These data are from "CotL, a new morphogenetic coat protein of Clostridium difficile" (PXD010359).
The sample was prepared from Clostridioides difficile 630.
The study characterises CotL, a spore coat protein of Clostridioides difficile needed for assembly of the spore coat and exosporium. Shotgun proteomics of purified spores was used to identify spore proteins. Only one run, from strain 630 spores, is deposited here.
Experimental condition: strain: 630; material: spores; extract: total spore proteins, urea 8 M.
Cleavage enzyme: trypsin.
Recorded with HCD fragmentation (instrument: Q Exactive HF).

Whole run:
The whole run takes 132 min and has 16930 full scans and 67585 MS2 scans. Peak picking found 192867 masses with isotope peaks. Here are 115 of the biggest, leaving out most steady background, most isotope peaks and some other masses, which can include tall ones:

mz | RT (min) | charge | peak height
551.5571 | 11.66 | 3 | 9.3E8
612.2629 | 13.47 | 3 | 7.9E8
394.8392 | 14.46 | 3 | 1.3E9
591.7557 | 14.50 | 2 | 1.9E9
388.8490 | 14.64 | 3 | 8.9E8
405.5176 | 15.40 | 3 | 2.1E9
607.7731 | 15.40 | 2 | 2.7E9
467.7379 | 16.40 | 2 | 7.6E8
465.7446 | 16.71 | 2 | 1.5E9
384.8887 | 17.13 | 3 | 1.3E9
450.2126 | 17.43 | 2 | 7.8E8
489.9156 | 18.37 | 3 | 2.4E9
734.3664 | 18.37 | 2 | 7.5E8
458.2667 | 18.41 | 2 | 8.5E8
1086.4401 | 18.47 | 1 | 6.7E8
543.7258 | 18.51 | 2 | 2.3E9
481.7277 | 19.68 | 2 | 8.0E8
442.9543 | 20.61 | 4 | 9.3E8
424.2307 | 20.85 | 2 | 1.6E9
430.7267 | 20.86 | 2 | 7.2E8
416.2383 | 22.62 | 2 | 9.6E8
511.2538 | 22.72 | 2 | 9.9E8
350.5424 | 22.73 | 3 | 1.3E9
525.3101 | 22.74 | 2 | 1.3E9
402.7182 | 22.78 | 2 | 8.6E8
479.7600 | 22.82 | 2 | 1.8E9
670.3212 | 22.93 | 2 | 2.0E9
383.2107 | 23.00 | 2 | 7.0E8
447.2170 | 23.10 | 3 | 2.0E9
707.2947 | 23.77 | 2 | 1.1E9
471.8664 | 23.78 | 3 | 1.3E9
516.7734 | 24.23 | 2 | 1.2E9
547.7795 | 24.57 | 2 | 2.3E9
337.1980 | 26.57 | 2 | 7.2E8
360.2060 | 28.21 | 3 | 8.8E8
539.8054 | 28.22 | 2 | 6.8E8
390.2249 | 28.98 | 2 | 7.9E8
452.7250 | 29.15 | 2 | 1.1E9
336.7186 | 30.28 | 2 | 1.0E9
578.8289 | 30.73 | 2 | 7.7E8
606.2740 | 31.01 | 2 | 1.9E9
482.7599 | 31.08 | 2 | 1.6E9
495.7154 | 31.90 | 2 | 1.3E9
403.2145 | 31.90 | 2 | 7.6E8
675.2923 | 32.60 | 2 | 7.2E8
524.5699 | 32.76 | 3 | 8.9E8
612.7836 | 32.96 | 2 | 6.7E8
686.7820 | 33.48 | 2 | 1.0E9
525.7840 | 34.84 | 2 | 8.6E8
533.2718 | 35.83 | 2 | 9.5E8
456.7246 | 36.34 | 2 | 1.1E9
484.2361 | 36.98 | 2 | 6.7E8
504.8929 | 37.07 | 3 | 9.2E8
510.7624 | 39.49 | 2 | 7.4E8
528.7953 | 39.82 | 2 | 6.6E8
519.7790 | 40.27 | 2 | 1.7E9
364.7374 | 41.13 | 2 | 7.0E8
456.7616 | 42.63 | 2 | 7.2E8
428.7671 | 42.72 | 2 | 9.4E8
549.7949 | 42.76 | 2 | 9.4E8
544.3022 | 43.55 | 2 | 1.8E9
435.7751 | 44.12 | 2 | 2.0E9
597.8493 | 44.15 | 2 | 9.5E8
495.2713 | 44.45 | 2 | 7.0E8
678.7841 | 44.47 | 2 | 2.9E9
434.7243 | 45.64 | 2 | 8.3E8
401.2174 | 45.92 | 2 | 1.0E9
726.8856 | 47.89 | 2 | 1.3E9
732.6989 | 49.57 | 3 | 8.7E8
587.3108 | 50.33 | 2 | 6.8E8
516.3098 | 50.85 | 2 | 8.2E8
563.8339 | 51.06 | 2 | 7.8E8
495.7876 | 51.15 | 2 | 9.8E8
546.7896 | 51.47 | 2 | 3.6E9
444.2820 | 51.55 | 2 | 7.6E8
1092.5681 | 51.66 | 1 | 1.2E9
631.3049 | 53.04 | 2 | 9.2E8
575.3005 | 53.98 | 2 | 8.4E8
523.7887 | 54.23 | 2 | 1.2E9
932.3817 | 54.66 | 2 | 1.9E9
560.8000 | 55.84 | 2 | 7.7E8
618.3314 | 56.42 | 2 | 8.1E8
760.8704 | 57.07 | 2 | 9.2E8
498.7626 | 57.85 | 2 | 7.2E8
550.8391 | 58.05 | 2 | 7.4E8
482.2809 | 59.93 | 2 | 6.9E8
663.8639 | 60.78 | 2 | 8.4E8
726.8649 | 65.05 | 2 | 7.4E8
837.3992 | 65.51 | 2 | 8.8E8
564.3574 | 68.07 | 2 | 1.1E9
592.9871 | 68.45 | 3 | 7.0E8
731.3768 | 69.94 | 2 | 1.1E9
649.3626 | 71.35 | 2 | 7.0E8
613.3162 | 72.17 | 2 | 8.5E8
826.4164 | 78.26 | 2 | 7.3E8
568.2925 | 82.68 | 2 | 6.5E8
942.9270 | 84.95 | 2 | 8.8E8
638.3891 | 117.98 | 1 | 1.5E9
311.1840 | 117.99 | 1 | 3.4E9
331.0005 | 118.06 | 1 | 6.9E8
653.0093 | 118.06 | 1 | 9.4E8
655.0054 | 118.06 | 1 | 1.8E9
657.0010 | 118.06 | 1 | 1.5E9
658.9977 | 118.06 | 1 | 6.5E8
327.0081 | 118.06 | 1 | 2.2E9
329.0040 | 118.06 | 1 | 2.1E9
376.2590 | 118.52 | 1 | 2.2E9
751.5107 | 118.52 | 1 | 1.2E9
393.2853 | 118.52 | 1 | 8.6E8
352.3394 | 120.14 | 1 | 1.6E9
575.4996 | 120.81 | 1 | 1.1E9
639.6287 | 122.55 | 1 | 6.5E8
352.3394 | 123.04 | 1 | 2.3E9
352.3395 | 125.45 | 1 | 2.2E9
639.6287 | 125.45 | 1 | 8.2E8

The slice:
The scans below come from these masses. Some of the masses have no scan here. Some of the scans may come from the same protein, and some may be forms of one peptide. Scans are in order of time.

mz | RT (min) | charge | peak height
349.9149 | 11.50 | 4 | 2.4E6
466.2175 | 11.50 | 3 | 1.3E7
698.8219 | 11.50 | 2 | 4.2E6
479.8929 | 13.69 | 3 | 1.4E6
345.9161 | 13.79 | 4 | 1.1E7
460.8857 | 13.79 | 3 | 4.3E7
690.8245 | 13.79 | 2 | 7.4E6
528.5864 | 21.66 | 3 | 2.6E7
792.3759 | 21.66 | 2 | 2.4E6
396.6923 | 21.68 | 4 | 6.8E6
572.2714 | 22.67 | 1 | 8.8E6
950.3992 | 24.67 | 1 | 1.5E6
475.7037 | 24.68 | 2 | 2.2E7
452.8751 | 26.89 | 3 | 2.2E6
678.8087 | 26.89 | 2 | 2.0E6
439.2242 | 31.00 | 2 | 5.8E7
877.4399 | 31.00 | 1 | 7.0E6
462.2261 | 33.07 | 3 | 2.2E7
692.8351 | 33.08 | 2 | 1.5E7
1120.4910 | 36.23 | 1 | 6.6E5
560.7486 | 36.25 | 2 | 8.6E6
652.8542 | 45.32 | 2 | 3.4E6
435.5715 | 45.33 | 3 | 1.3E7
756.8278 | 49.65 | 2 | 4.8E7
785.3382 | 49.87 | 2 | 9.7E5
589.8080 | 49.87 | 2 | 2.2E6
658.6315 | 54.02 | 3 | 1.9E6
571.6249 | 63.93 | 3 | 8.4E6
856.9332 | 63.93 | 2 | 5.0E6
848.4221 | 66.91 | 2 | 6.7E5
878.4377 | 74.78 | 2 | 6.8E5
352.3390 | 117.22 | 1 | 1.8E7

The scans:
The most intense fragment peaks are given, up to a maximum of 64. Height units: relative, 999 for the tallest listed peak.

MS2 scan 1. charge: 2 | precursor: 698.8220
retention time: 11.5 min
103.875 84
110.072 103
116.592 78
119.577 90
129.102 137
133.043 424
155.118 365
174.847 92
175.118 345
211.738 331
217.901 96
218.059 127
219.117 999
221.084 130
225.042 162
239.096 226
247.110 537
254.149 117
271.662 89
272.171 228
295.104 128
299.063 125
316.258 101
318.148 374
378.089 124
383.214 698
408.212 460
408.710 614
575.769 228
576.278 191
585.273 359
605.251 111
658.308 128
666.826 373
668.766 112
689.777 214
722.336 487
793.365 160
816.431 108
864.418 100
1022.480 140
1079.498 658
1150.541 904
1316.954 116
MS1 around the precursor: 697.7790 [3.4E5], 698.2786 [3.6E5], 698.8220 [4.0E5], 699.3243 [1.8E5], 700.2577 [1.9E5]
Assignments:
175.118 → y1
383.214 → y3
585.273 → y5
722.336 → y6
793.365 → y7
864.418 → y8
1022.480 → y10
1079.498 → y11
1150.541 → y12
575.769 → y12²⁺
247.110 → b2
318.148 → b3
254.149 → b3-CH4SO
219.117 → a2
666.826 → precursor-CH4SO²⁺
110.072 → H immonium
Top candidate: M[+15.9949]VAGGTAAHSDHAR
Estimated confidence: 99%

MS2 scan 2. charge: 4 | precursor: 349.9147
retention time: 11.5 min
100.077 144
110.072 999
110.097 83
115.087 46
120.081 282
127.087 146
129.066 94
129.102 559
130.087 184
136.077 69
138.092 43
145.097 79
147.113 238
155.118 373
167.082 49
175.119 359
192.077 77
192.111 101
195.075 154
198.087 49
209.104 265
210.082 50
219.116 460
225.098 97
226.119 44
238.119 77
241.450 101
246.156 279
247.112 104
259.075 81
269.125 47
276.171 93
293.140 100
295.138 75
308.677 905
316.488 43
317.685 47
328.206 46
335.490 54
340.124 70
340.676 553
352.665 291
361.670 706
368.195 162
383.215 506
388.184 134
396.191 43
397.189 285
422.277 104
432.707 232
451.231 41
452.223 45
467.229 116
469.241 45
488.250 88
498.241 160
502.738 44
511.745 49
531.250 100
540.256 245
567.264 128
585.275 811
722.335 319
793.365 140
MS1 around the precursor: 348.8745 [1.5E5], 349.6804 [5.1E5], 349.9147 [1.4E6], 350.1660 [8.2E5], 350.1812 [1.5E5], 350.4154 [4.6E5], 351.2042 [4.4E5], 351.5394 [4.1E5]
The same neutral mass as scan 1, at another charge and at about the same time. The peaks in common include scan 1's b2, y1, y3, y5, y6 and y7.
Assignments:
175.119 → y1
246.156 → y2
383.215 → y3
192.111 → y3²⁺
498.241 → y4
585.275 → y5
293.140 → y5²⁺
722.335 → y6
361.670 → y6²⁺
241.450 → y6³⁺
793.365 → y7
397.189 → y7²⁺
432.707 → y8²⁺
511.745 → y10²⁺
540.256 → y11²⁺
247.112 → b2
567.264 → y5-H2O
352.665 → y6-H2O²⁺
388.184 → y7-H2O²⁺
502.738 → y10-H2O²⁺
531.250 → y11-H2O²⁺
368.195 → b5-CH4SO
469.241 → b6-CH4SO
219.116 → a2
129.066 → internal-AG
209.104 → internal-AH
225.098 → internal-HS
340.124 → internal-HSD
110.072 → H immonium
Top candidate: M[+15.9949]VAGGTAAHSDHAR
Estimated confidence: 99%

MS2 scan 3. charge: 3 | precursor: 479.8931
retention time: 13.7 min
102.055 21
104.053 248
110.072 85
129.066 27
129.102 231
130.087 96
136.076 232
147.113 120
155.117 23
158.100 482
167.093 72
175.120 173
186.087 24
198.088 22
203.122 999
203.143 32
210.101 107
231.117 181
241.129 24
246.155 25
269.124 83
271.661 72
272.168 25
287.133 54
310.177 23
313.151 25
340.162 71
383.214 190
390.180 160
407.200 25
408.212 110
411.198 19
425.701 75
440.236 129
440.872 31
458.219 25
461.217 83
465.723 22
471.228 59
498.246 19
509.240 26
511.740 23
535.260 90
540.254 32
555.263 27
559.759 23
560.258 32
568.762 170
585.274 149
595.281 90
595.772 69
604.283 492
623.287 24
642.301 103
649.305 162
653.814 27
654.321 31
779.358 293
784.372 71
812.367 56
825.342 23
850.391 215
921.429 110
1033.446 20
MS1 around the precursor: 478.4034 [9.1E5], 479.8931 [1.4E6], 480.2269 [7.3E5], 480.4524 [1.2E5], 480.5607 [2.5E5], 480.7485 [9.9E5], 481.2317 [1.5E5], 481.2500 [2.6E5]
Assignments:
175.120 → y1
246.155 → y2
383.214 → y3
498.246 → y4
585.274 → y5
779.358 → y6
390.180 → y6²⁺
850.391 → y7
425.701 → y7²⁺
921.429 → y8
461.217 → y8²⁺
511.740 → y9²⁺
540.254 → y10²⁺
568.762 → y11²⁺
604.283 → y12²⁺
653.814 → y13²⁺
231.117 → b2
559.759 → y11-H2O²⁺
560.258 → y11-NH3²⁺
595.281 → y12-H2O²⁺
595.772 → y12-NH3²⁺
203.122 → a2
129.066 → internal-AG
186.087 → internal-AGG
287.133 → internal-AGGT
104.053 → M immonium
110.072 → H immonium
654.321 → y13²⁺ M+1
Top candidate: MVAGGTAAH[+57.0215]SDHAR
Estimated confidence: 40%
Alternatives: MVAGGTAAHSDH[+57.0215]AR [30%]

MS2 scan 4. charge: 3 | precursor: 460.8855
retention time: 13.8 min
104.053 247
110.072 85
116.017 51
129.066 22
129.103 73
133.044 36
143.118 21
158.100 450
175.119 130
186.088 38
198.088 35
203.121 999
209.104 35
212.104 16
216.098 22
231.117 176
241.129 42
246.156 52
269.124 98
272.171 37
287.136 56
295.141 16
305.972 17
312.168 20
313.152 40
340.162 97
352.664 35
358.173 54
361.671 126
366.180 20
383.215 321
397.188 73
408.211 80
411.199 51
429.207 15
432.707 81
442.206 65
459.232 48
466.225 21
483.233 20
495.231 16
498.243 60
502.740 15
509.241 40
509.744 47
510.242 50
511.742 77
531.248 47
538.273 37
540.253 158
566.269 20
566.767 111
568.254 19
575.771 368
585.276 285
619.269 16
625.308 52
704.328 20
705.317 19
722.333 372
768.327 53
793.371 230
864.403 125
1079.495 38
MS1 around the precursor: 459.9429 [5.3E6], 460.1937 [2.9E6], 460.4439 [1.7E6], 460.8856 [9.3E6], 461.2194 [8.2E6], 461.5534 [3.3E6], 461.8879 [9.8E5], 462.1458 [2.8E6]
Against scan 1, this peptide measures about 15.99 Da lighter. Recurring here: that scan's y1, y3, y5, y6, y7, y8, y11 and y12²⁺. Shifted by that mass: scan 1's b2 to 231.117.
Assignments:
175.119 → y1
246.156 → y2
383.215 → y3
498.243 → y4
585.276 → y5
722.333 → y6
361.671 → y6²⁺
793.371 → y7
397.188 → y7²⁺
864.403 → y8
432.707 → y8²⁺
483.233 → y9²⁺
511.742 → y10²⁺
1079.495 → y11
540.253 → y11²⁺
575.771 → y12²⁺
625.308 → y13²⁺
231.117 → b2
442.206 → b10²⁺
568.254 → b12²⁺
704.328 → y6-H2O
352.664 → y6-H2O²⁺
502.740 → y10-H2O²⁺
531.248 → y11-H2O²⁺
566.767 → y12-H2O²⁺
203.121 → a2
129.066 → internal-AG
186.088 → internal-AGG
198.088 → internal-GGT-H2O
209.104 → internal-AH
216.098 → internal-GGT
287.136 → internal-AGGT
104.053 → M immonium
110.072 → H immonium
Top candidate: MVAGGTAAHSDHAR
Estimated confidence: 99%

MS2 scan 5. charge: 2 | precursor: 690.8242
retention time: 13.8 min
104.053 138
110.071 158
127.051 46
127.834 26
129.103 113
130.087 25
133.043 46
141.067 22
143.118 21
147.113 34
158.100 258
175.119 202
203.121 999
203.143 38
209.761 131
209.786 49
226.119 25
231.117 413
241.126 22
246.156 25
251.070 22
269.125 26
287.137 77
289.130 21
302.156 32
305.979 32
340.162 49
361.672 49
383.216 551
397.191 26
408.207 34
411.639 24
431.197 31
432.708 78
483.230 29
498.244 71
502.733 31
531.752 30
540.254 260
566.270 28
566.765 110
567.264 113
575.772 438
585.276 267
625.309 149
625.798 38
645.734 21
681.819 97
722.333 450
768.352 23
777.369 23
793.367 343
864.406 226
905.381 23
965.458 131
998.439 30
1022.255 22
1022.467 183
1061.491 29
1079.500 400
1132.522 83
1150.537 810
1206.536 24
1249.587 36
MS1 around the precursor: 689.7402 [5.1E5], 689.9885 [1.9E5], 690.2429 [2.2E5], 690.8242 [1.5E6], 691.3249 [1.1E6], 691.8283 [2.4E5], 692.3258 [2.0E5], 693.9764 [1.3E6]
Same neutral mass as scan 4, at another charge and at about the same time. Shared peaks include that scan's y7²⁺, y8, y8²⁺, y9²⁺, y11, y11²⁺, y12²⁺ and y13²⁺.
Assignments:
175.119 → y1
246.156 → y2
383.216 → y3
498.244 → y4
585.276 → y5
722.333 → y6
793.367 → y7
397.191 → y7²⁺
864.406 → y8
432.708 → y8²⁺
965.458 → y9
483.230 → y9²⁺
1022.467 → y10
1079.500 → y11
540.254 → y11²⁺
1150.537 → y12
575.772 → y12²⁺
625.309 → y13²⁺
231.117 → b2
302.156 → b3
998.439 → b11
1206.536 → b13
567.264 → y5-H2O
502.733 → y10-H2O²⁺
1061.491 → y11-H2O
1132.522 → y12-H2O
566.765 → y12-H2O²⁺
203.121 → a2
681.819 → precursor-H2O²⁺
287.137 → internal-AGGT
104.053 → M immonium
110.071 → H immonium
Top candidate: MVAGGTAAHSDHAR
Estimated confidence: 99%

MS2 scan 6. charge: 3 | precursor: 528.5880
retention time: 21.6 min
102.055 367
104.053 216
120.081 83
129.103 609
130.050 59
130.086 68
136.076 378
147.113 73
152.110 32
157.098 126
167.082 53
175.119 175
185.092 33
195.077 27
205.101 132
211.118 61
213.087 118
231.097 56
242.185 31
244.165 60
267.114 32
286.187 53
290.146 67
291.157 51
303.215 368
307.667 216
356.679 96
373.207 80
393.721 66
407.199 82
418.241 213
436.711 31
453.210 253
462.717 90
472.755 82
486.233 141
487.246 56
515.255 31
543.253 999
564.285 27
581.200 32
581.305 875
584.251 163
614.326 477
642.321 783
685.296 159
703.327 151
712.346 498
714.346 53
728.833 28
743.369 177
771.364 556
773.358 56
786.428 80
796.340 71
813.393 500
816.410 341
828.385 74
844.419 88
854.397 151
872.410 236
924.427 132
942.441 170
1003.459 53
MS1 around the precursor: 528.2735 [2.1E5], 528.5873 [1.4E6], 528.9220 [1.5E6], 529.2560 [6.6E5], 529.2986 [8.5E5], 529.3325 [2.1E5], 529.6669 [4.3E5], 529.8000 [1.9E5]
Assignments:
147.113 → y1
303.215 → y2
152.110 → y2²⁺
418.241 → y3
581.305 → y4
291.157 → y4²⁺
712.346 → y5
356.679 → y5²⁺
813.393 → y6
407.199 → y6²⁺
942.441 → y7
486.233 → b4
543.253 → b5
642.321 → b6
771.364 → b7
872.410 → b8
436.711 → b8²⁺
1003.459 → b9
129.103 → y1-H2O
130.086 → y1-NH3
286.187 → y2-NH3
564.285 → y4-NH3
924.427 → y7-H2O
462.717 → y7-H2O²⁺
211.118 → b2-NH3
854.397 → b8-H2O
515.255 → a5
614.326 → a6
743.369 → a7
844.419 → a8
157.098 → internal-GV
213.087 → internal-ET-H2O
231.097 → internal-ET
102.055 → E immonium
104.053 → M immonium
136.076 → Y immonium
Top candidate: AREEGVETMYDRK
Estimated confidence: 99%

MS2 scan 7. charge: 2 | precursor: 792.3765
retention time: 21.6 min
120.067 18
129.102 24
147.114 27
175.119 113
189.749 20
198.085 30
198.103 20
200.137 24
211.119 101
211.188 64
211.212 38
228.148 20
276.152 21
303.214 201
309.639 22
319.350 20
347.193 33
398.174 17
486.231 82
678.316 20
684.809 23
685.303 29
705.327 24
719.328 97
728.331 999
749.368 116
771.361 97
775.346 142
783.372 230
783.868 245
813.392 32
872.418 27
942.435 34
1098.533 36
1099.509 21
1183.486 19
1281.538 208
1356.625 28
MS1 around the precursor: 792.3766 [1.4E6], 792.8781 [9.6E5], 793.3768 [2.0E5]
The same neutral mass as scan 6, at another charge and at about the same time. Shared peaks include that scan's b4, b7, b8, y1, y2, y6 and y7.
Assignments:
147.114 → y1
303.214 → y2
813.392 → y6
942.435 → y7
1098.533 → y9
1356.625 → y11
228.148 → b2
486.231 → b4
771.361 → b7
872.418 → b8
1281.538 → b11
719.328 → b12²⁺
129.102 → y1-H2O
211.119 → b2-NH3
783.372 → precursor-H2O²⁺
783.868 → precursor-NH3²⁺
Top candidate: AREEGVETMYDRK
Estimated confidence: 99%

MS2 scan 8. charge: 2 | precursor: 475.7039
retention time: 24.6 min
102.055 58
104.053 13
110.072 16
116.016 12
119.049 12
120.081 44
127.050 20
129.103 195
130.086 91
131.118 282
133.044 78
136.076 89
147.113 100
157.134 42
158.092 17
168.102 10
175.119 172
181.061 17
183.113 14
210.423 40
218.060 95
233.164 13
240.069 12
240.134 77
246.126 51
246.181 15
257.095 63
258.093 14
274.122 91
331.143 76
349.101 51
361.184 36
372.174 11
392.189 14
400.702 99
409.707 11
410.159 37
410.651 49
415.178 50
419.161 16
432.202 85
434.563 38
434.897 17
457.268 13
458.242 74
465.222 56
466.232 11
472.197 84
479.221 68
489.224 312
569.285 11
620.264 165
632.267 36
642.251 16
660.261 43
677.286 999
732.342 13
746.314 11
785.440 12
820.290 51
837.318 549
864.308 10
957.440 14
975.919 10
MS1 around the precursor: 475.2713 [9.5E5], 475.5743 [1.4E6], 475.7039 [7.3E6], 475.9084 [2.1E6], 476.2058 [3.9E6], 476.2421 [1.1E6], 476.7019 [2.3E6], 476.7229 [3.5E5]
Assignments:
175.119 → y1
432.202 → y3
489.224 → y4
620.264 → y5
677.286 → y6
837.318 → y7
419.161 → y7²⁺
274.122 → b2
331.143 → b3
158.092 → y1-NH3
415.178 → y3-NH3
472.197 → y4-NH3
660.261 → y6-NH3
820.290 → y7-NH3
410.651 → y7-NH3²⁺
246.126 → a2
218.060 → internal-C[+57.0215]G
258.093 → internal-PC[+57.0215]
349.101 → internal-C[+57.0215]GM
104.053 → M immonium
133.044 → C(cam) immonium
Top candidate: IC[+57.0215]GMGPC[+57.0215]R
Estimated confidence: 99%

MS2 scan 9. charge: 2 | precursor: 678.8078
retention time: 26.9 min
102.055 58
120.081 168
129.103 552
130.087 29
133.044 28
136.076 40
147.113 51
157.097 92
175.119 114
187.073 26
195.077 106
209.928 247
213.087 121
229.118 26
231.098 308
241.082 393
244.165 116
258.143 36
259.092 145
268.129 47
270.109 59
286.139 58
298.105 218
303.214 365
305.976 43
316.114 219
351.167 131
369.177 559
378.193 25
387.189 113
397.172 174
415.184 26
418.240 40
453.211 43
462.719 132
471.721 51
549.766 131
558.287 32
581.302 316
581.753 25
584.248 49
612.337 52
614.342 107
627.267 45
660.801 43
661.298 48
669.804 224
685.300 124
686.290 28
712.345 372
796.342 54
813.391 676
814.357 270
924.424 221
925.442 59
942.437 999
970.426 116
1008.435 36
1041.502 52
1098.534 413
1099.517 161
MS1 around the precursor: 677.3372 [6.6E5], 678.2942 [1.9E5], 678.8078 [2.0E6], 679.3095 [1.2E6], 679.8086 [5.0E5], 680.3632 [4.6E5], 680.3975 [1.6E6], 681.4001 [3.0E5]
Against scan 7, the neutral mass is about 227.14 Da lighter. Shared peaks include scan 7's y1, y2, y6, y7 and y9. Moved by the same mass: scan 7's b4 to 259.092 (b2 here).
Assignments:
147.113 → y1
303.214 → y2
418.240 → y3
581.302 → y4
712.345 → y5
813.391 → y6
942.437 → y7
471.721 → y7²⁺
1041.502 → y8
1098.534 → y9
549.766 → y9²⁺
259.092 → b2
316.114 → b3
415.184 → b4
129.103 → y1-H2O
130.087 → y1-NH3
924.424 → y7-H2O
462.719 → y7-H2O²⁺
241.082 → b2-H2O
298.105 → b3-H2O
397.172 → b4-H2O
627.267 → b6-H2O
102.055 → a1
231.098 → a2
387.189 → a4
669.804 → precursor-H2O²⁺
157.097 → internal-GV
187.073 → internal-EG
229.118 → internal-VE
268.129 → internal-EGV-H2O
286.139 → internal-EGV
136.076 → Y immonium
Top candidate: EEGVETMYDRK
Estimated confidence: 99%

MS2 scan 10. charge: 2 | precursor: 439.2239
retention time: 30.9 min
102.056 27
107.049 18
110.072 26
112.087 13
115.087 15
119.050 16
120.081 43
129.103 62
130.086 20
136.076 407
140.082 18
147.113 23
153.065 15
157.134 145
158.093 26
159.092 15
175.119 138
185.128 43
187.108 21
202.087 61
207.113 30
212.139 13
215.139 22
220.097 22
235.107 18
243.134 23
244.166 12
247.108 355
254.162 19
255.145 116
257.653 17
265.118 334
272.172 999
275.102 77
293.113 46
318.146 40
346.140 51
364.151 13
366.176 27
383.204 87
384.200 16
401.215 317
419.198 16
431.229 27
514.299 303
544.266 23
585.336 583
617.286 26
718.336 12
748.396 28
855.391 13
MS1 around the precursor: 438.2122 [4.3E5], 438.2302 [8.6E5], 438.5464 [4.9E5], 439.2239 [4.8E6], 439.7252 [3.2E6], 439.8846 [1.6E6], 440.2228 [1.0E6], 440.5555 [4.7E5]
Assignments:
175.119 → y1
272.172 → y2
401.215 → y3
514.299 → y4
257.653 → y4²⁺
585.336 → y5
748.396 → y6
293.113 → b2
364.151 → b3
158.093 → y1-NH3
254.162 → y2-H2O
255.145 → y2-NH3
383.204 → y3-H2O
275.102 → b2-H2O
346.140 → b3-H2O
102.056 → a1
265.118 → a2
157.134 → internal-AI-CO
185.128 → internal-AI
207.113 → internal-YA-CO
215.139 → internal-IE-CO
235.107 → internal-YA
243.134 → internal-IE
112.087 → R-NH3 immonium
136.076 → Y immonium
Top candidate: EYAIEPR
Estimated confidence: 99%

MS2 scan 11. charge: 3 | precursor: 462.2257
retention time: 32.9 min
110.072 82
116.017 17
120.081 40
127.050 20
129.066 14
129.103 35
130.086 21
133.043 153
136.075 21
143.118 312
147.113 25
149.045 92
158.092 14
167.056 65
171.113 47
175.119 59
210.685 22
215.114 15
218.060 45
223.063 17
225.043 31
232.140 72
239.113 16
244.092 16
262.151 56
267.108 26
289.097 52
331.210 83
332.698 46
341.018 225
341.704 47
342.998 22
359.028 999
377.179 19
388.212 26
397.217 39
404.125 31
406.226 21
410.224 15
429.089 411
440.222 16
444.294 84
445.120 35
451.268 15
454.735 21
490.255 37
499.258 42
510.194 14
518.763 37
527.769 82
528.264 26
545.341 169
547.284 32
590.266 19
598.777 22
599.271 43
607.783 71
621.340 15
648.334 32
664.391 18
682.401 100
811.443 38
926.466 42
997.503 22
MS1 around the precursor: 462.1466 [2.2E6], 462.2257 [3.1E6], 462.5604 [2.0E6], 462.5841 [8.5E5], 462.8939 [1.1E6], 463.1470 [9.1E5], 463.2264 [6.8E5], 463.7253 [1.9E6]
Assignments:
175.119 → y1
232.140 → y2
331.210 → y3
444.294 → y4
545.341 → y5
682.401 → y6
341.704 → y6²⁺
811.443 → y7
406.226 → y7²⁺
926.466 → y8
997.503 → y9
499.258 → y9²⁺
527.769 → y10²⁺
607.783 → y11²⁺
171.113 → b2
158.092 → y1-NH3
215.114 → y2-NH3
664.391 → y6-H2O
332.698 → y6-H2O²⁺
397.217 → y7-H2O²⁺
454.735 → y8-H2O²⁺
490.255 → y9-H2O²⁺
518.763 → y10-H2O²⁺
598.777 → y11-H2O²⁺
599.271 → y11-NH3²⁺
143.118 → a2
244.092 → internal-GAD
289.097 → internal-C[+57.0215]GA
404.125 → internal-C[+57.0215]GAD
451.268 → internal-HTIV
110.072 → H immonium
133.043 → C(cam) immonium
Top candidate: GLC[+57.0215]GADEHTIVGR
Estimated confidence: 99%

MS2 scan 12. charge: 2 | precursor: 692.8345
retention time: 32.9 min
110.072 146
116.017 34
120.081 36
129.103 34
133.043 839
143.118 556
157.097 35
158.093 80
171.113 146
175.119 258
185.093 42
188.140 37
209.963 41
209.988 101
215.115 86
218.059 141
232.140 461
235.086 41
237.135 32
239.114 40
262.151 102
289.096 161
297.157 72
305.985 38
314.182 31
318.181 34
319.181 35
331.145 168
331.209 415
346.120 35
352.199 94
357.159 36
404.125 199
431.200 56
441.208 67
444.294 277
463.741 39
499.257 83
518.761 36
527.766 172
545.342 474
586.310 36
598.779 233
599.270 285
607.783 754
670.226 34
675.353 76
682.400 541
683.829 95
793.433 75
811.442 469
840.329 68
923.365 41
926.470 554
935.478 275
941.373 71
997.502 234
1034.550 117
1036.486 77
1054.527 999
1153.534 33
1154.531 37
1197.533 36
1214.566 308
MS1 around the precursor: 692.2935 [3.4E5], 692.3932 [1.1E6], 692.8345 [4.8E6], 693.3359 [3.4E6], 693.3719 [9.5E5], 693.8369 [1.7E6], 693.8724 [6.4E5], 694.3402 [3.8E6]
Same neutral mass as scan 11, in a different charge state and at about the same time. Recurring here: scan 11's y5, y6, y7, y8, y9, y9²⁺, y10²⁺ and y11²⁺.
Assignments:
175.119 → y1
232.140 → y2
331.209 → y3
444.294 → y4
545.342 → y5
682.400 → y6
811.442 → y7
926.470 → y8
463.741 → y8²⁺
997.502 → y9
499.257 → y9²⁺
1054.527 → y10
527.766 → y10²⁺
1214.566 → y11
607.783 → y11²⁺
171.113 → b2
331.145 → b3
840.329 → b8
941.373 → b9
1153.534 → b11
158.093 → y1-NH3
215.115 → y2-NH3
314.182 → y3-NH3
793.433 → y7-H2O
518.761 → y10-H2O²⁺
1197.533 → y11-NH3
598.779 → y11-H2O²⁺
599.270 → y11-NH3²⁺
923.365 → b9-H2O
143.118 → a2
683.829 → precursor-H2O²⁺
129.103 → internal-VG-CO
157.097 → internal-VG
218.059 → internal-C[+57.0215]G
239.114 → internal-HT
289.096 → internal-C[+57.0215]GA
352.199 → internal-HTI
404.125 → internal-C[+57.0215]GAD
110.072 → H immonium
133.043 → C(cam) immonium
1154.531 → b11 M+1
Top candidate: GLC[+57.0215]GADEHTIVGR
Estimated confidence: 99%

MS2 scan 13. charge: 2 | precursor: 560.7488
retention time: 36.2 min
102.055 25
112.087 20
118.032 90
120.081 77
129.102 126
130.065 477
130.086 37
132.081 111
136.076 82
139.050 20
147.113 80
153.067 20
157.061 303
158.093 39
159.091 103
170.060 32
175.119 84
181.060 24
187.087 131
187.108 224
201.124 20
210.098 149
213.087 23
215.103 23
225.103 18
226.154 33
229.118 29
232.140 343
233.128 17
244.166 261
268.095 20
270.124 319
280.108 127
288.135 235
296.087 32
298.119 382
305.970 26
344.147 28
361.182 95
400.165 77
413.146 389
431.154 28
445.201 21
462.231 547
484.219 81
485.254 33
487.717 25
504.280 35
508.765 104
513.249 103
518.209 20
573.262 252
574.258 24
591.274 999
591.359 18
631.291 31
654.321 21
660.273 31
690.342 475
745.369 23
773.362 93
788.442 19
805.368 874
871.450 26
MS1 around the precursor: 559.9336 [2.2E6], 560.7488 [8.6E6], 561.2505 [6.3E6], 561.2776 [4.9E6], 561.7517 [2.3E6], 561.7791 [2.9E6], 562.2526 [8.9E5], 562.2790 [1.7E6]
Assignments:
175.119 → y1
232.140 → y2
361.182 → y3
462.231 → y4
591.274 → y5
690.342 → y6
805.368 → y7
431.154 → b3
158.093 → y1-NH3
445.201 → y4-NH3
573.262 → y5-H2O
487.717 → y8-NH3²⁺
298.119 → b2-H2O
413.146 → b3-H2O
102.055 → a1
288.135 → a2
187.108 → internal-DV-CO
201.124 → internal-VE-CO
215.103 → internal-DV
229.118 → internal-VE
344.147 → internal-DVE
112.087 → R-NH3 immonium
159.091 → W immonium
Top candidate: EWDVETEGR
Estimated confidence: 99%

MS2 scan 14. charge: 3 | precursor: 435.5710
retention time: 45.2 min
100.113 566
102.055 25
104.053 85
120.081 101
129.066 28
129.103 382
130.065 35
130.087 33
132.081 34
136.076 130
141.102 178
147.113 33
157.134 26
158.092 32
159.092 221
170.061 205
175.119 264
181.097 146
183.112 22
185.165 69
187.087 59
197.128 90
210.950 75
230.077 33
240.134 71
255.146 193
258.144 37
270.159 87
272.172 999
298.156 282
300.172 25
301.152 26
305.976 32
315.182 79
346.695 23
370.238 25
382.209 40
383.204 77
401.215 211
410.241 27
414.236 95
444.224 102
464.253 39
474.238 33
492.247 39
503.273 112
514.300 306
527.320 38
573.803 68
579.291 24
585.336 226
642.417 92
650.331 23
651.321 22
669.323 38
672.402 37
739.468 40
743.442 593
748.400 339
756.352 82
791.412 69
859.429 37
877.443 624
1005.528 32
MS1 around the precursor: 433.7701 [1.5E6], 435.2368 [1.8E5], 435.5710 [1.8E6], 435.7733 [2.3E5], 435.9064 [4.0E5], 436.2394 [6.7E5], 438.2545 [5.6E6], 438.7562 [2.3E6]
Against scan 10, the neutral mass is about 427.26 Da heavier. Recurring here: scan 10's y1, y2, y3, y4, y5 and y6. Moved by the same mass: scan 10's b3 to 791.412 (b6 here).
Assignments:
175.119 → y1
272.172 → y2
401.215 → y3
514.300 → y4
585.336 → y5
748.400 → y6
877.443 → y7
503.273 → y8²⁺
300.172 → b2
791.412 → b6
158.092 → y1-NH3
255.146 → y2-NH3
383.204 → y3-H2O
859.429 → y7-H2O
240.134 → internal-KE-H2O
258.144 → internal-KE
315.182 → internal-WK
444.224 → internal-WKE
492.247 → internal-KEYA
102.055 → E immonium
136.076 → Y immonium
159.092 → W immonium
Top candidate: IWKEYAIEPR
Estimated confidence: 99%

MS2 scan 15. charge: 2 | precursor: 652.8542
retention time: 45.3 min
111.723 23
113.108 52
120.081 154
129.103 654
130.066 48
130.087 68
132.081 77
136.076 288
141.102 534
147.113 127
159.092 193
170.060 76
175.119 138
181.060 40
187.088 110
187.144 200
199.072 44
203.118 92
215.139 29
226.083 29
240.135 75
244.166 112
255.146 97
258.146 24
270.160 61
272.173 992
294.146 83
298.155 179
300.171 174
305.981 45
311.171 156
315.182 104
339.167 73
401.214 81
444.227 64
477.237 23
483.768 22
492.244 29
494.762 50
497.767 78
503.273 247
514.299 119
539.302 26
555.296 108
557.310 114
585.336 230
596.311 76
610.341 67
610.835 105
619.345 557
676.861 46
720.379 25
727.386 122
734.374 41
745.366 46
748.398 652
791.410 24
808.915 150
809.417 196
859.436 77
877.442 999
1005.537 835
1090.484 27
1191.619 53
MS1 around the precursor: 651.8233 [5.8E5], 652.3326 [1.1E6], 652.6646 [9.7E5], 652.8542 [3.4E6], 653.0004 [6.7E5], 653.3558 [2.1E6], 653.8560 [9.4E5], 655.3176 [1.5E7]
The same neutral mass as scan 14, at another charge and at about the same time. Shared peaks include scan 14's y1, y2, y3, y4, y5, y6, y7 and y8²⁺.
Assignments:
175.119 → y1
272.173 → y2
401.214 → y3
514.299 → y4
585.336 → y5
748.398 → y6
877.442 → y7
1005.537 → y8
503.273 → y8²⁺
1191.619 → y9
596.311 → y9²⁺
300.171 → b2
557.310 → b4
720.379 → b5
791.410 → b6
255.146 → y2-NH3
859.436 → y7-H2O
494.762 → y8-NH3²⁺
539.302 → b4-H2O
240.135 → internal-KE-H2O
258.146 → internal-KE
315.182 → internal-WK
444.227 → internal-WKE
477.237 → internal-EYAI
492.244 → internal-KEYA
136.076 → Y immonium
159.092 → W immonium
Top candidate: IWKEYAIEPR
Estimated confidence: 99%

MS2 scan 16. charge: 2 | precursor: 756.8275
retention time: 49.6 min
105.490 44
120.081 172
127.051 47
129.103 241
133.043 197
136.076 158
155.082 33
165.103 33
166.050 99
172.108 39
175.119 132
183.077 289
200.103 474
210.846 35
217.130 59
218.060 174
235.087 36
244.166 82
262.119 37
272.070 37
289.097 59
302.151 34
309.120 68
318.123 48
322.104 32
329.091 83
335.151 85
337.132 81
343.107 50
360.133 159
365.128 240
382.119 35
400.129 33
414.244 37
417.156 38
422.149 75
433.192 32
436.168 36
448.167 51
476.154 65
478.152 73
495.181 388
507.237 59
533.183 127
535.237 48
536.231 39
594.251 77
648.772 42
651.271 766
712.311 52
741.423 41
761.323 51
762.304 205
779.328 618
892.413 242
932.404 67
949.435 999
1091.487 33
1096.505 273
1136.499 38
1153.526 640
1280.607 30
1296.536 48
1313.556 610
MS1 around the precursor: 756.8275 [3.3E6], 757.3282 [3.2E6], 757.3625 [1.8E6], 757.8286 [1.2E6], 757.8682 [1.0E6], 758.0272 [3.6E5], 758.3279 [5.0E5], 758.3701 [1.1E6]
Assignments:
175.119 → y1
335.151 → y2
495.181 → y3
594.251 → y4
651.271 → y5
779.328 → y6
892.413 → y7
949.435 → y8
1096.505 → y9
1153.526 → y10
1313.556 → y11
200.103 → b2
360.133 → b3
417.156 → b4
318.123 → y2-NH3
478.152 → y3-NH3
762.304 → y6-NH3
932.404 → y8-NH3
1136.499 → y10-NH3
1296.536 → y11-NH3
648.772 → y11-NH3²⁺
183.077 → b2-NH3
343.107 → b3-NH3
400.129 → b4-NH3
172.108 → a2
218.060 → internal-C[+57.0215]G
262.119 → internal-GFG
289.097 → internal-QC[+57.0215]
365.128 → internal-C[+57.0215]GF
422.149 → internal-C[+57.0215]GFG
120.081 → F immonium
133.043 → C(cam) immonium
Top candidate: AQC[+57.0215]GFGLQGVC[+57.0215]C[+57.0215]R
Estimated confidence: 99%

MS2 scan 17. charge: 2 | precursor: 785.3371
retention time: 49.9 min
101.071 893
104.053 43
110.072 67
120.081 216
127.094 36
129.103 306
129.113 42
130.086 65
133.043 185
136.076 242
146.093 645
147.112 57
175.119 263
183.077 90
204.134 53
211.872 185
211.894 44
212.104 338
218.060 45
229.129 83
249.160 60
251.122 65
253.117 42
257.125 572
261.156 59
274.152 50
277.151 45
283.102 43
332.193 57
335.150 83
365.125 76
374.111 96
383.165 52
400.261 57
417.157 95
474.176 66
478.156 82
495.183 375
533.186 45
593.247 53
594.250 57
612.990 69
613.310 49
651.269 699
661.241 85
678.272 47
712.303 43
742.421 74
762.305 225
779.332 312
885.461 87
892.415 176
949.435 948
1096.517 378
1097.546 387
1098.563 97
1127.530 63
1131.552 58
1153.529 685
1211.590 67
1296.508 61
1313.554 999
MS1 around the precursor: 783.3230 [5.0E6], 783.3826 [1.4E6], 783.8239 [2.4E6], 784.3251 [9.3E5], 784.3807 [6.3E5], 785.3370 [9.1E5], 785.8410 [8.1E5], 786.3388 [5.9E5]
Relative to scan 16, the neutral mass is about 57.02 Da heavier. Shared peaks include scan 16's y4, y5, y6, y7, y8, y9, y10 and y11. Shifted by that mass: scan 16's b2 to 257.125, b3 to 417.157, b4 to 474.176.
Assignments:
175.119 → y1
335.150 → y2
495.183 → y3
594.250 → y4
651.269 → y5
779.332 → y6
892.415 → y7
949.435 → y8
1096.517 → y9
1153.529 → y10
1313.554 → y11
257.125 → b2
417.157 → b3
474.176 → b4
678.272 → b6
478.156 → y3-NH3
762.305 → y6-NH3
661.241 → b6-NH3
101.071 → a1
229.129 → a2
218.060 → internal-C[+57.0215]G
365.125 → internal-C[+57.0215]GF
120.081 → F immonium
129.113 → R immonium
133.043 → C(cam) immonium
Top candidate: [+57.0215]-AQC[+57.0215]GFGLQGVC[+57.0215]C[+57.0215]R
Estimated confidence: 70%

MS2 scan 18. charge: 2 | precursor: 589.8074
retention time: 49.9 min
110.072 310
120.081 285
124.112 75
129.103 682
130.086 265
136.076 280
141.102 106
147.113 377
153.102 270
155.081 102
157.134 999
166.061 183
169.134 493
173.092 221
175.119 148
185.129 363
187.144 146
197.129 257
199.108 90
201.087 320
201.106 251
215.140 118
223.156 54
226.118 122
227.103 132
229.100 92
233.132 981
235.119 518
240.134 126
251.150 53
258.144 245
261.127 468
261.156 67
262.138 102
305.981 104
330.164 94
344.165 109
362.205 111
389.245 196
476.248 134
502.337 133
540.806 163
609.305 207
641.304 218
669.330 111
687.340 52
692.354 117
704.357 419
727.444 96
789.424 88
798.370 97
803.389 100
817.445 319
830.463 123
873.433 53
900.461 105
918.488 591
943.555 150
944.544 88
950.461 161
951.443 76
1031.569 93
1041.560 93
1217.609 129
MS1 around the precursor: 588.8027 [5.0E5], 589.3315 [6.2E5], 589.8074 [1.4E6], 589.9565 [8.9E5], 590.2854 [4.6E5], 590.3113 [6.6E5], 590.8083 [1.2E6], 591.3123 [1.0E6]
Assignments:
147.113 → y1
362.205 → y3
476.248 → y4
704.357 → y6
817.445 → y7
918.488 → y8
1031.569 → y9
261.127 → b2
129.103 → y1-H2O
130.086 → y1-NH3
258.144 → y2-NH3
687.340 → y6-NH3
197.129 → b2-CH4SO
344.165 → b3-H2O
233.132 → a2
330.164 → internal-TID
Top candidate: M[+15.9949]LTIDLNSQK
Estimated confidence: 99%

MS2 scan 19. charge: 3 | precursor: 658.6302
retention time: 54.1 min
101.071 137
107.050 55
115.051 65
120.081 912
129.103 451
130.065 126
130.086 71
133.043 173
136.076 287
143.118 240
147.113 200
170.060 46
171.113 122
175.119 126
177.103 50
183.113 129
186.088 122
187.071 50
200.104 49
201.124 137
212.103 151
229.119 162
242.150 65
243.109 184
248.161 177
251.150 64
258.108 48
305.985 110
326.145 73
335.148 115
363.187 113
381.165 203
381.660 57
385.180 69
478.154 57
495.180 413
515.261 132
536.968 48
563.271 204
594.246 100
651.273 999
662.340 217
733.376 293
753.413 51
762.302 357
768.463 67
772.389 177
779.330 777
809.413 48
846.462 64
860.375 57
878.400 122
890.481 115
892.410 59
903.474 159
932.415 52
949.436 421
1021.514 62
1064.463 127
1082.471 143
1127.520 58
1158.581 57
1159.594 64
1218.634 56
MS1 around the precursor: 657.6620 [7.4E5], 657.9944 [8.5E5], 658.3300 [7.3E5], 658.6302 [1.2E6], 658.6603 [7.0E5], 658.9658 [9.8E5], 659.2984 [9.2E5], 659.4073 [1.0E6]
Relative to scan 16, the neutral mass is about 461.23 Da heavier. The peaks in common include scan 16's y1, y2, y3, y4, y5, y6, y7 and y8.
Assignments:
175.119 → y1
335.148 → y2
495.180 → y3
594.246 → y4
651.273 → y5
326.145 → y5²⁺
779.330 → y6
892.410 → y7
949.436 → y8
187.071 → b2
1082.471 → b10
478.154 → y3-NH3
762.302 → y6-NH3
381.660 → y6-NH3²⁺
932.415 → y8-NH3
515.261 → b5-H2O
860.375 → b8-H2O
1064.463 → b10-H2O
143.118 → internal-GL-CO
171.113 → internal-GL
186.088 → internal-QG
200.104 → internal-AQ
242.150 → internal-LQ
101.071 → Q immonium
120.081 → F immonium
133.043 → C(cam) immonium
Top candidate: EGFKAQC[+57.0215]GFGLQGVC[+57.0215]C[+57.0215]R
Estimated confidence: 99%

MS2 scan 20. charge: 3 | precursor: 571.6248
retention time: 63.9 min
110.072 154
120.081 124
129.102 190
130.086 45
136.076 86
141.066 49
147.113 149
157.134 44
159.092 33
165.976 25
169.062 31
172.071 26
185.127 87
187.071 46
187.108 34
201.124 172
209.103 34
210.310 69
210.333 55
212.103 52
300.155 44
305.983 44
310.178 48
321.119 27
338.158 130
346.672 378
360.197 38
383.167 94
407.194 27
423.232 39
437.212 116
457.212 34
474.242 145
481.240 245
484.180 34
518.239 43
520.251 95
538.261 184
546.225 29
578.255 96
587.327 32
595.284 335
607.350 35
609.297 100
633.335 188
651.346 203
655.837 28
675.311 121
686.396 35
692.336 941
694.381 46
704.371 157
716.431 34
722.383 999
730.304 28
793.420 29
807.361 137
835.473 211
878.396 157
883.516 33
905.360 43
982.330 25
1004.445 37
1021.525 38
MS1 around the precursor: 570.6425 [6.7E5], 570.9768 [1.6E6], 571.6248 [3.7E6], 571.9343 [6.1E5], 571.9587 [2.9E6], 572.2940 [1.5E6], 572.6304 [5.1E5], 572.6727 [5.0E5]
Assignments:
147.113 → y1
310.178 → y2
481.240 → y4
595.284 → y5
692.336 → y6
346.672 → y6²⁺
807.361 → y7
878.396 → y8
300.155 → b3
437.212 → b4
538.261 → b5
651.346 → b6
722.383 → b7
835.473 → b8
1021.525 → b10
129.102 → y1-H2O
130.086 → y1-NH3
407.194 → y3-NH3
578.255 → y5-NH3
675.311 → y6-NH3
338.158 → y6-NH3²⁺
520.251 → b5-H2O
633.335 → b6-H2O
704.371 → b7-H2O
201.124 → a2
157.134 → internal-IA-CO
172.071 → internal-NG
185.127 → internal-IA
187.071 → internal-AD
209.103 → internal-AH
212.103 → internal-PN
383.167 → internal-PNGN
423.232 → internal-IAHT
110.072 → H immonium
136.076 → Y immonium
Top candidate: DIAHTLALADPNGNYK
Estimated confidence: 98%

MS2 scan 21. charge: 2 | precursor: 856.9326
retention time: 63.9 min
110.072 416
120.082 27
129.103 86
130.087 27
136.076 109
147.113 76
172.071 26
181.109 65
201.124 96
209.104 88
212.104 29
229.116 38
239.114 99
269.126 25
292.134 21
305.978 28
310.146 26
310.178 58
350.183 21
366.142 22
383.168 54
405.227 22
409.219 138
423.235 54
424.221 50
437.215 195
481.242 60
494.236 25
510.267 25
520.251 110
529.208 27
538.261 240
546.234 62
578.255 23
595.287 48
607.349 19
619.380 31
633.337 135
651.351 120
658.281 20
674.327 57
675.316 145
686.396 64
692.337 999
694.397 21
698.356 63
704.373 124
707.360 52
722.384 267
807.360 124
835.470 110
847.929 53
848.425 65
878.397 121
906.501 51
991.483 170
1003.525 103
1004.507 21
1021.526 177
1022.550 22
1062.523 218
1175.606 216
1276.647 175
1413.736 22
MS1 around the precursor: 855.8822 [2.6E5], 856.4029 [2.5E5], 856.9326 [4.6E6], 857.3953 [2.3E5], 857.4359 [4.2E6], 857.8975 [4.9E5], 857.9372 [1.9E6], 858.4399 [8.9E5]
Same neutral mass as scan 20, in a different charge state and at about the same time. The peaks in common include that scan's b10, y1, y2, y4, y5, y6, y7 and y8.
Assignments:
147.113 → y1
310.178 → y2
424.221 → y3
481.242 → y4
595.287 → y5
692.337 → y6
807.360 → y7
878.397 → y8
991.483 → y9
1062.523 → y10
1175.606 → y11
1276.647 → y12
1413.736 → y13
707.360 → y13²⁺
229.116 → b2
437.215 → b4
538.261 → b5
651.351 → b6
722.384 → b7
835.470 → b8
906.501 → b9
1021.526 → b10
129.103 → y1-H2O
130.087 → y1-NH3
578.255 → y5-NH3
675.316 → y6-NH3
698.356 → y13-H2O²⁺
520.251 → b5-H2O
633.337 → b6-H2O
704.373 → b7-H2O
1003.525 → b10-H2O
201.124 → a2
409.219 → a4
510.267 → a5
847.929 → precursor-H2O²⁺
848.425 → precursor-NH3²⁺
172.071 → internal-NG
181.109 → internal-AH-CO
209.104 → internal-AH
212.104 → internal-PN
239.114 → internal-HT
269.126 → internal-PNG
383.168 → internal-PNGN
423.235 → internal-IAHT
546.234 → internal-PNGNY
110.072 → H immonium
136.076 → Y immonium
Top candidate: DIAHTLALADPNGNYK
Estimated confidence: 99%

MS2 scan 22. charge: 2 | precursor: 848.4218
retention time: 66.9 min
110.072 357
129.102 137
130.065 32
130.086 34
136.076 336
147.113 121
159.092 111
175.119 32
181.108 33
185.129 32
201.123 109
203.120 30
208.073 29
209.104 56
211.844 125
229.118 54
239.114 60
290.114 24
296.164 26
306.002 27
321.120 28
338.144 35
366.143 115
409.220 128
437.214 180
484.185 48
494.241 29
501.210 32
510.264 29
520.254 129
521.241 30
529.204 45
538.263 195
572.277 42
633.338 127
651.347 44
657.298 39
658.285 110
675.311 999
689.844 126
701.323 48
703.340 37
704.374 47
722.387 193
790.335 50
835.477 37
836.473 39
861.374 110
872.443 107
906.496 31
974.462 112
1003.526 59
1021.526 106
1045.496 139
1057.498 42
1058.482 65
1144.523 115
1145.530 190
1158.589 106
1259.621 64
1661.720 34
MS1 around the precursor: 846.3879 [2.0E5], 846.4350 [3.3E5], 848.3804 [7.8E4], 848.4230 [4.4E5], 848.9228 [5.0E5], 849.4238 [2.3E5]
Assignments:
147.113 → y1
675.311 → y6
790.335 → y7
861.374 → y8
974.462 → y9
1045.496 → y10
1158.589 → y11
1259.621 → y12
229.118 → b2
437.214 → b4
538.263 → b5
651.347 → b6
722.387 → b7
835.477 → b8
906.496 → b9
1021.526 → b10
129.102 → y1-H2O
130.086 → y1-NH3
658.285 → y6-NH3
689.844 → y13-H2O²⁺
520.254 → b5-H2O
633.338 → b6-H2O
704.374 → b7-H2O
1003.526 → b10-H2O
201.123 → a2
409.220 → a4
510.264 → a5
181.108 → internal-AH-CO
185.129 → internal-IA
209.104 → internal-AH
239.114 → internal-HT
366.143 → internal-PN[-17.0265]GN
529.204 → internal-PN[-17.0265]GNY
110.072 → H immonium
136.076 → Y immonium
836.473 → b8 M+1
Top candidate: DIAHTLALADPN[-17.0265]GNYK
Estimated confidence: 35%
Alternatives: DIAHTLALADPNGN[-17.0265]YK [35%]

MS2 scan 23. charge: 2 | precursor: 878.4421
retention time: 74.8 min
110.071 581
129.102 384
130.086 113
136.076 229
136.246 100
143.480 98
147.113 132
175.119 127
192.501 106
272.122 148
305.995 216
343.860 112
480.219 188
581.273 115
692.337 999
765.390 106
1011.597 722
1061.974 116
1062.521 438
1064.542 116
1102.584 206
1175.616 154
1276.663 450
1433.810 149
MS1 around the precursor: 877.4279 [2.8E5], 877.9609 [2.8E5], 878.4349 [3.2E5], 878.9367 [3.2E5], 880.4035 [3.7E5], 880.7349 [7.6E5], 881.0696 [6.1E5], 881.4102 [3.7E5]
Assignments: no ion series assigned
Top candidate: unidentified

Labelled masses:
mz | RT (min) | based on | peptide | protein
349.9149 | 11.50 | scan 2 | M[+15.9949]VAGGTAAHSDHAR | cooS1
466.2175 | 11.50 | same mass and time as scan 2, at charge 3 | M[+15.9949]VAGGTAAHSDHAR | cooS1
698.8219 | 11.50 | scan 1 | M[+15.9949]VAGGTAAHSDHAR | cooS1
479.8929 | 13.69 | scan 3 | MVAGGTAAH[+57.0215]SDHAR (only a guess) | cooS1, if the peptide is right
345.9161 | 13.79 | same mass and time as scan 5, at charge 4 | MVAGGTAAHSDHAR | cooS1
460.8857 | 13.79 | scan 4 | MVAGGTAAHSDHAR | cooS1
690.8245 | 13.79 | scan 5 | MVAGGTAAHSDHAR | cooS1
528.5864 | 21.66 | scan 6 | AREEGVETMYDRK | cooS1
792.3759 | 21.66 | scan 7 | AREEGVETMYDRK | cooS1
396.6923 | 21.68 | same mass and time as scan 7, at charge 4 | AREEGVETMYDRK | cooS1
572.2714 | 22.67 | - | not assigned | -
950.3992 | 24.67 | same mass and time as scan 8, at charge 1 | IC[+57.0215]GMGPC[+57.0215]R | cooS1
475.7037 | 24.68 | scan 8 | IC[+57.0215]GMGPC[+57.0215]R | cooS1
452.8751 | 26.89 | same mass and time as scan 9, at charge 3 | EEGVETMYDRK | cooS1
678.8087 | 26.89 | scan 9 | EEGVETMYDRK | cooS1
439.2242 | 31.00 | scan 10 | EYAIEPR | cooS1
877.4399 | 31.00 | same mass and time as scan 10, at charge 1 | EYAIEPR | cooS1
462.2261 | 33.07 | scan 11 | GLC[+57.0215]GADEHTIVGR | cooS1
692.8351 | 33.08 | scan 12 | GLC[+57.0215]GADEHTIVGR | cooS1
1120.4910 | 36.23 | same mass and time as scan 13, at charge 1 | EWDVETEGR | cooS1
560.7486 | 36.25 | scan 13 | EWDVETEGR | cooS1
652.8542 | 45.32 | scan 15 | IWKEYAIEPR | cooS1
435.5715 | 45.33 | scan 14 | IWKEYAIEPR | cooS1
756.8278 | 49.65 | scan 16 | AQC[+57.0215]GFGLQGVC[+57.0215]C[+57.0215]R | cooS1
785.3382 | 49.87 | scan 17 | [+57.0215]-AQC[+57.0215]GFGLQGVC[+57.0215]C[+57.0215]R (uncertain) | cooS1, if the peptide is right
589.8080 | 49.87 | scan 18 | M[+15.9949]LTIDLNSQK | cooS1
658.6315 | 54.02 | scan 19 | EGFKAQC[+57.0215]GFGLQGVC[+57.0215]C[+57.0215]R | cooS1
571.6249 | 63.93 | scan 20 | DIAHTLALADPNGNYK | cooS1
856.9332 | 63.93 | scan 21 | DIAHTLALADPNGNYK | cooS1
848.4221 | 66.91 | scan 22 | DIAHTLALADPN[-17.0265]GNYK (only a guess) | cooS1, if the peptide is right
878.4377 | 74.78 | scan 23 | not assigned | -
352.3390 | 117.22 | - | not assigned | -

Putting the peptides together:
- Scans 1, 2, 4, 5, 6, 7, 8, 9, 10, 11, 12, 13, 14, 15, 16, 18, 19, 20 and 21: 12 peptides of Carbon monoxide dehydrogenase (cooS1, Q189R4). These scans cover residues 5-14, 19-56, 64-76, 81-110, 123-131 and 168-177 of its 639 residues. Scans 3, 17 and 22 may belong here too.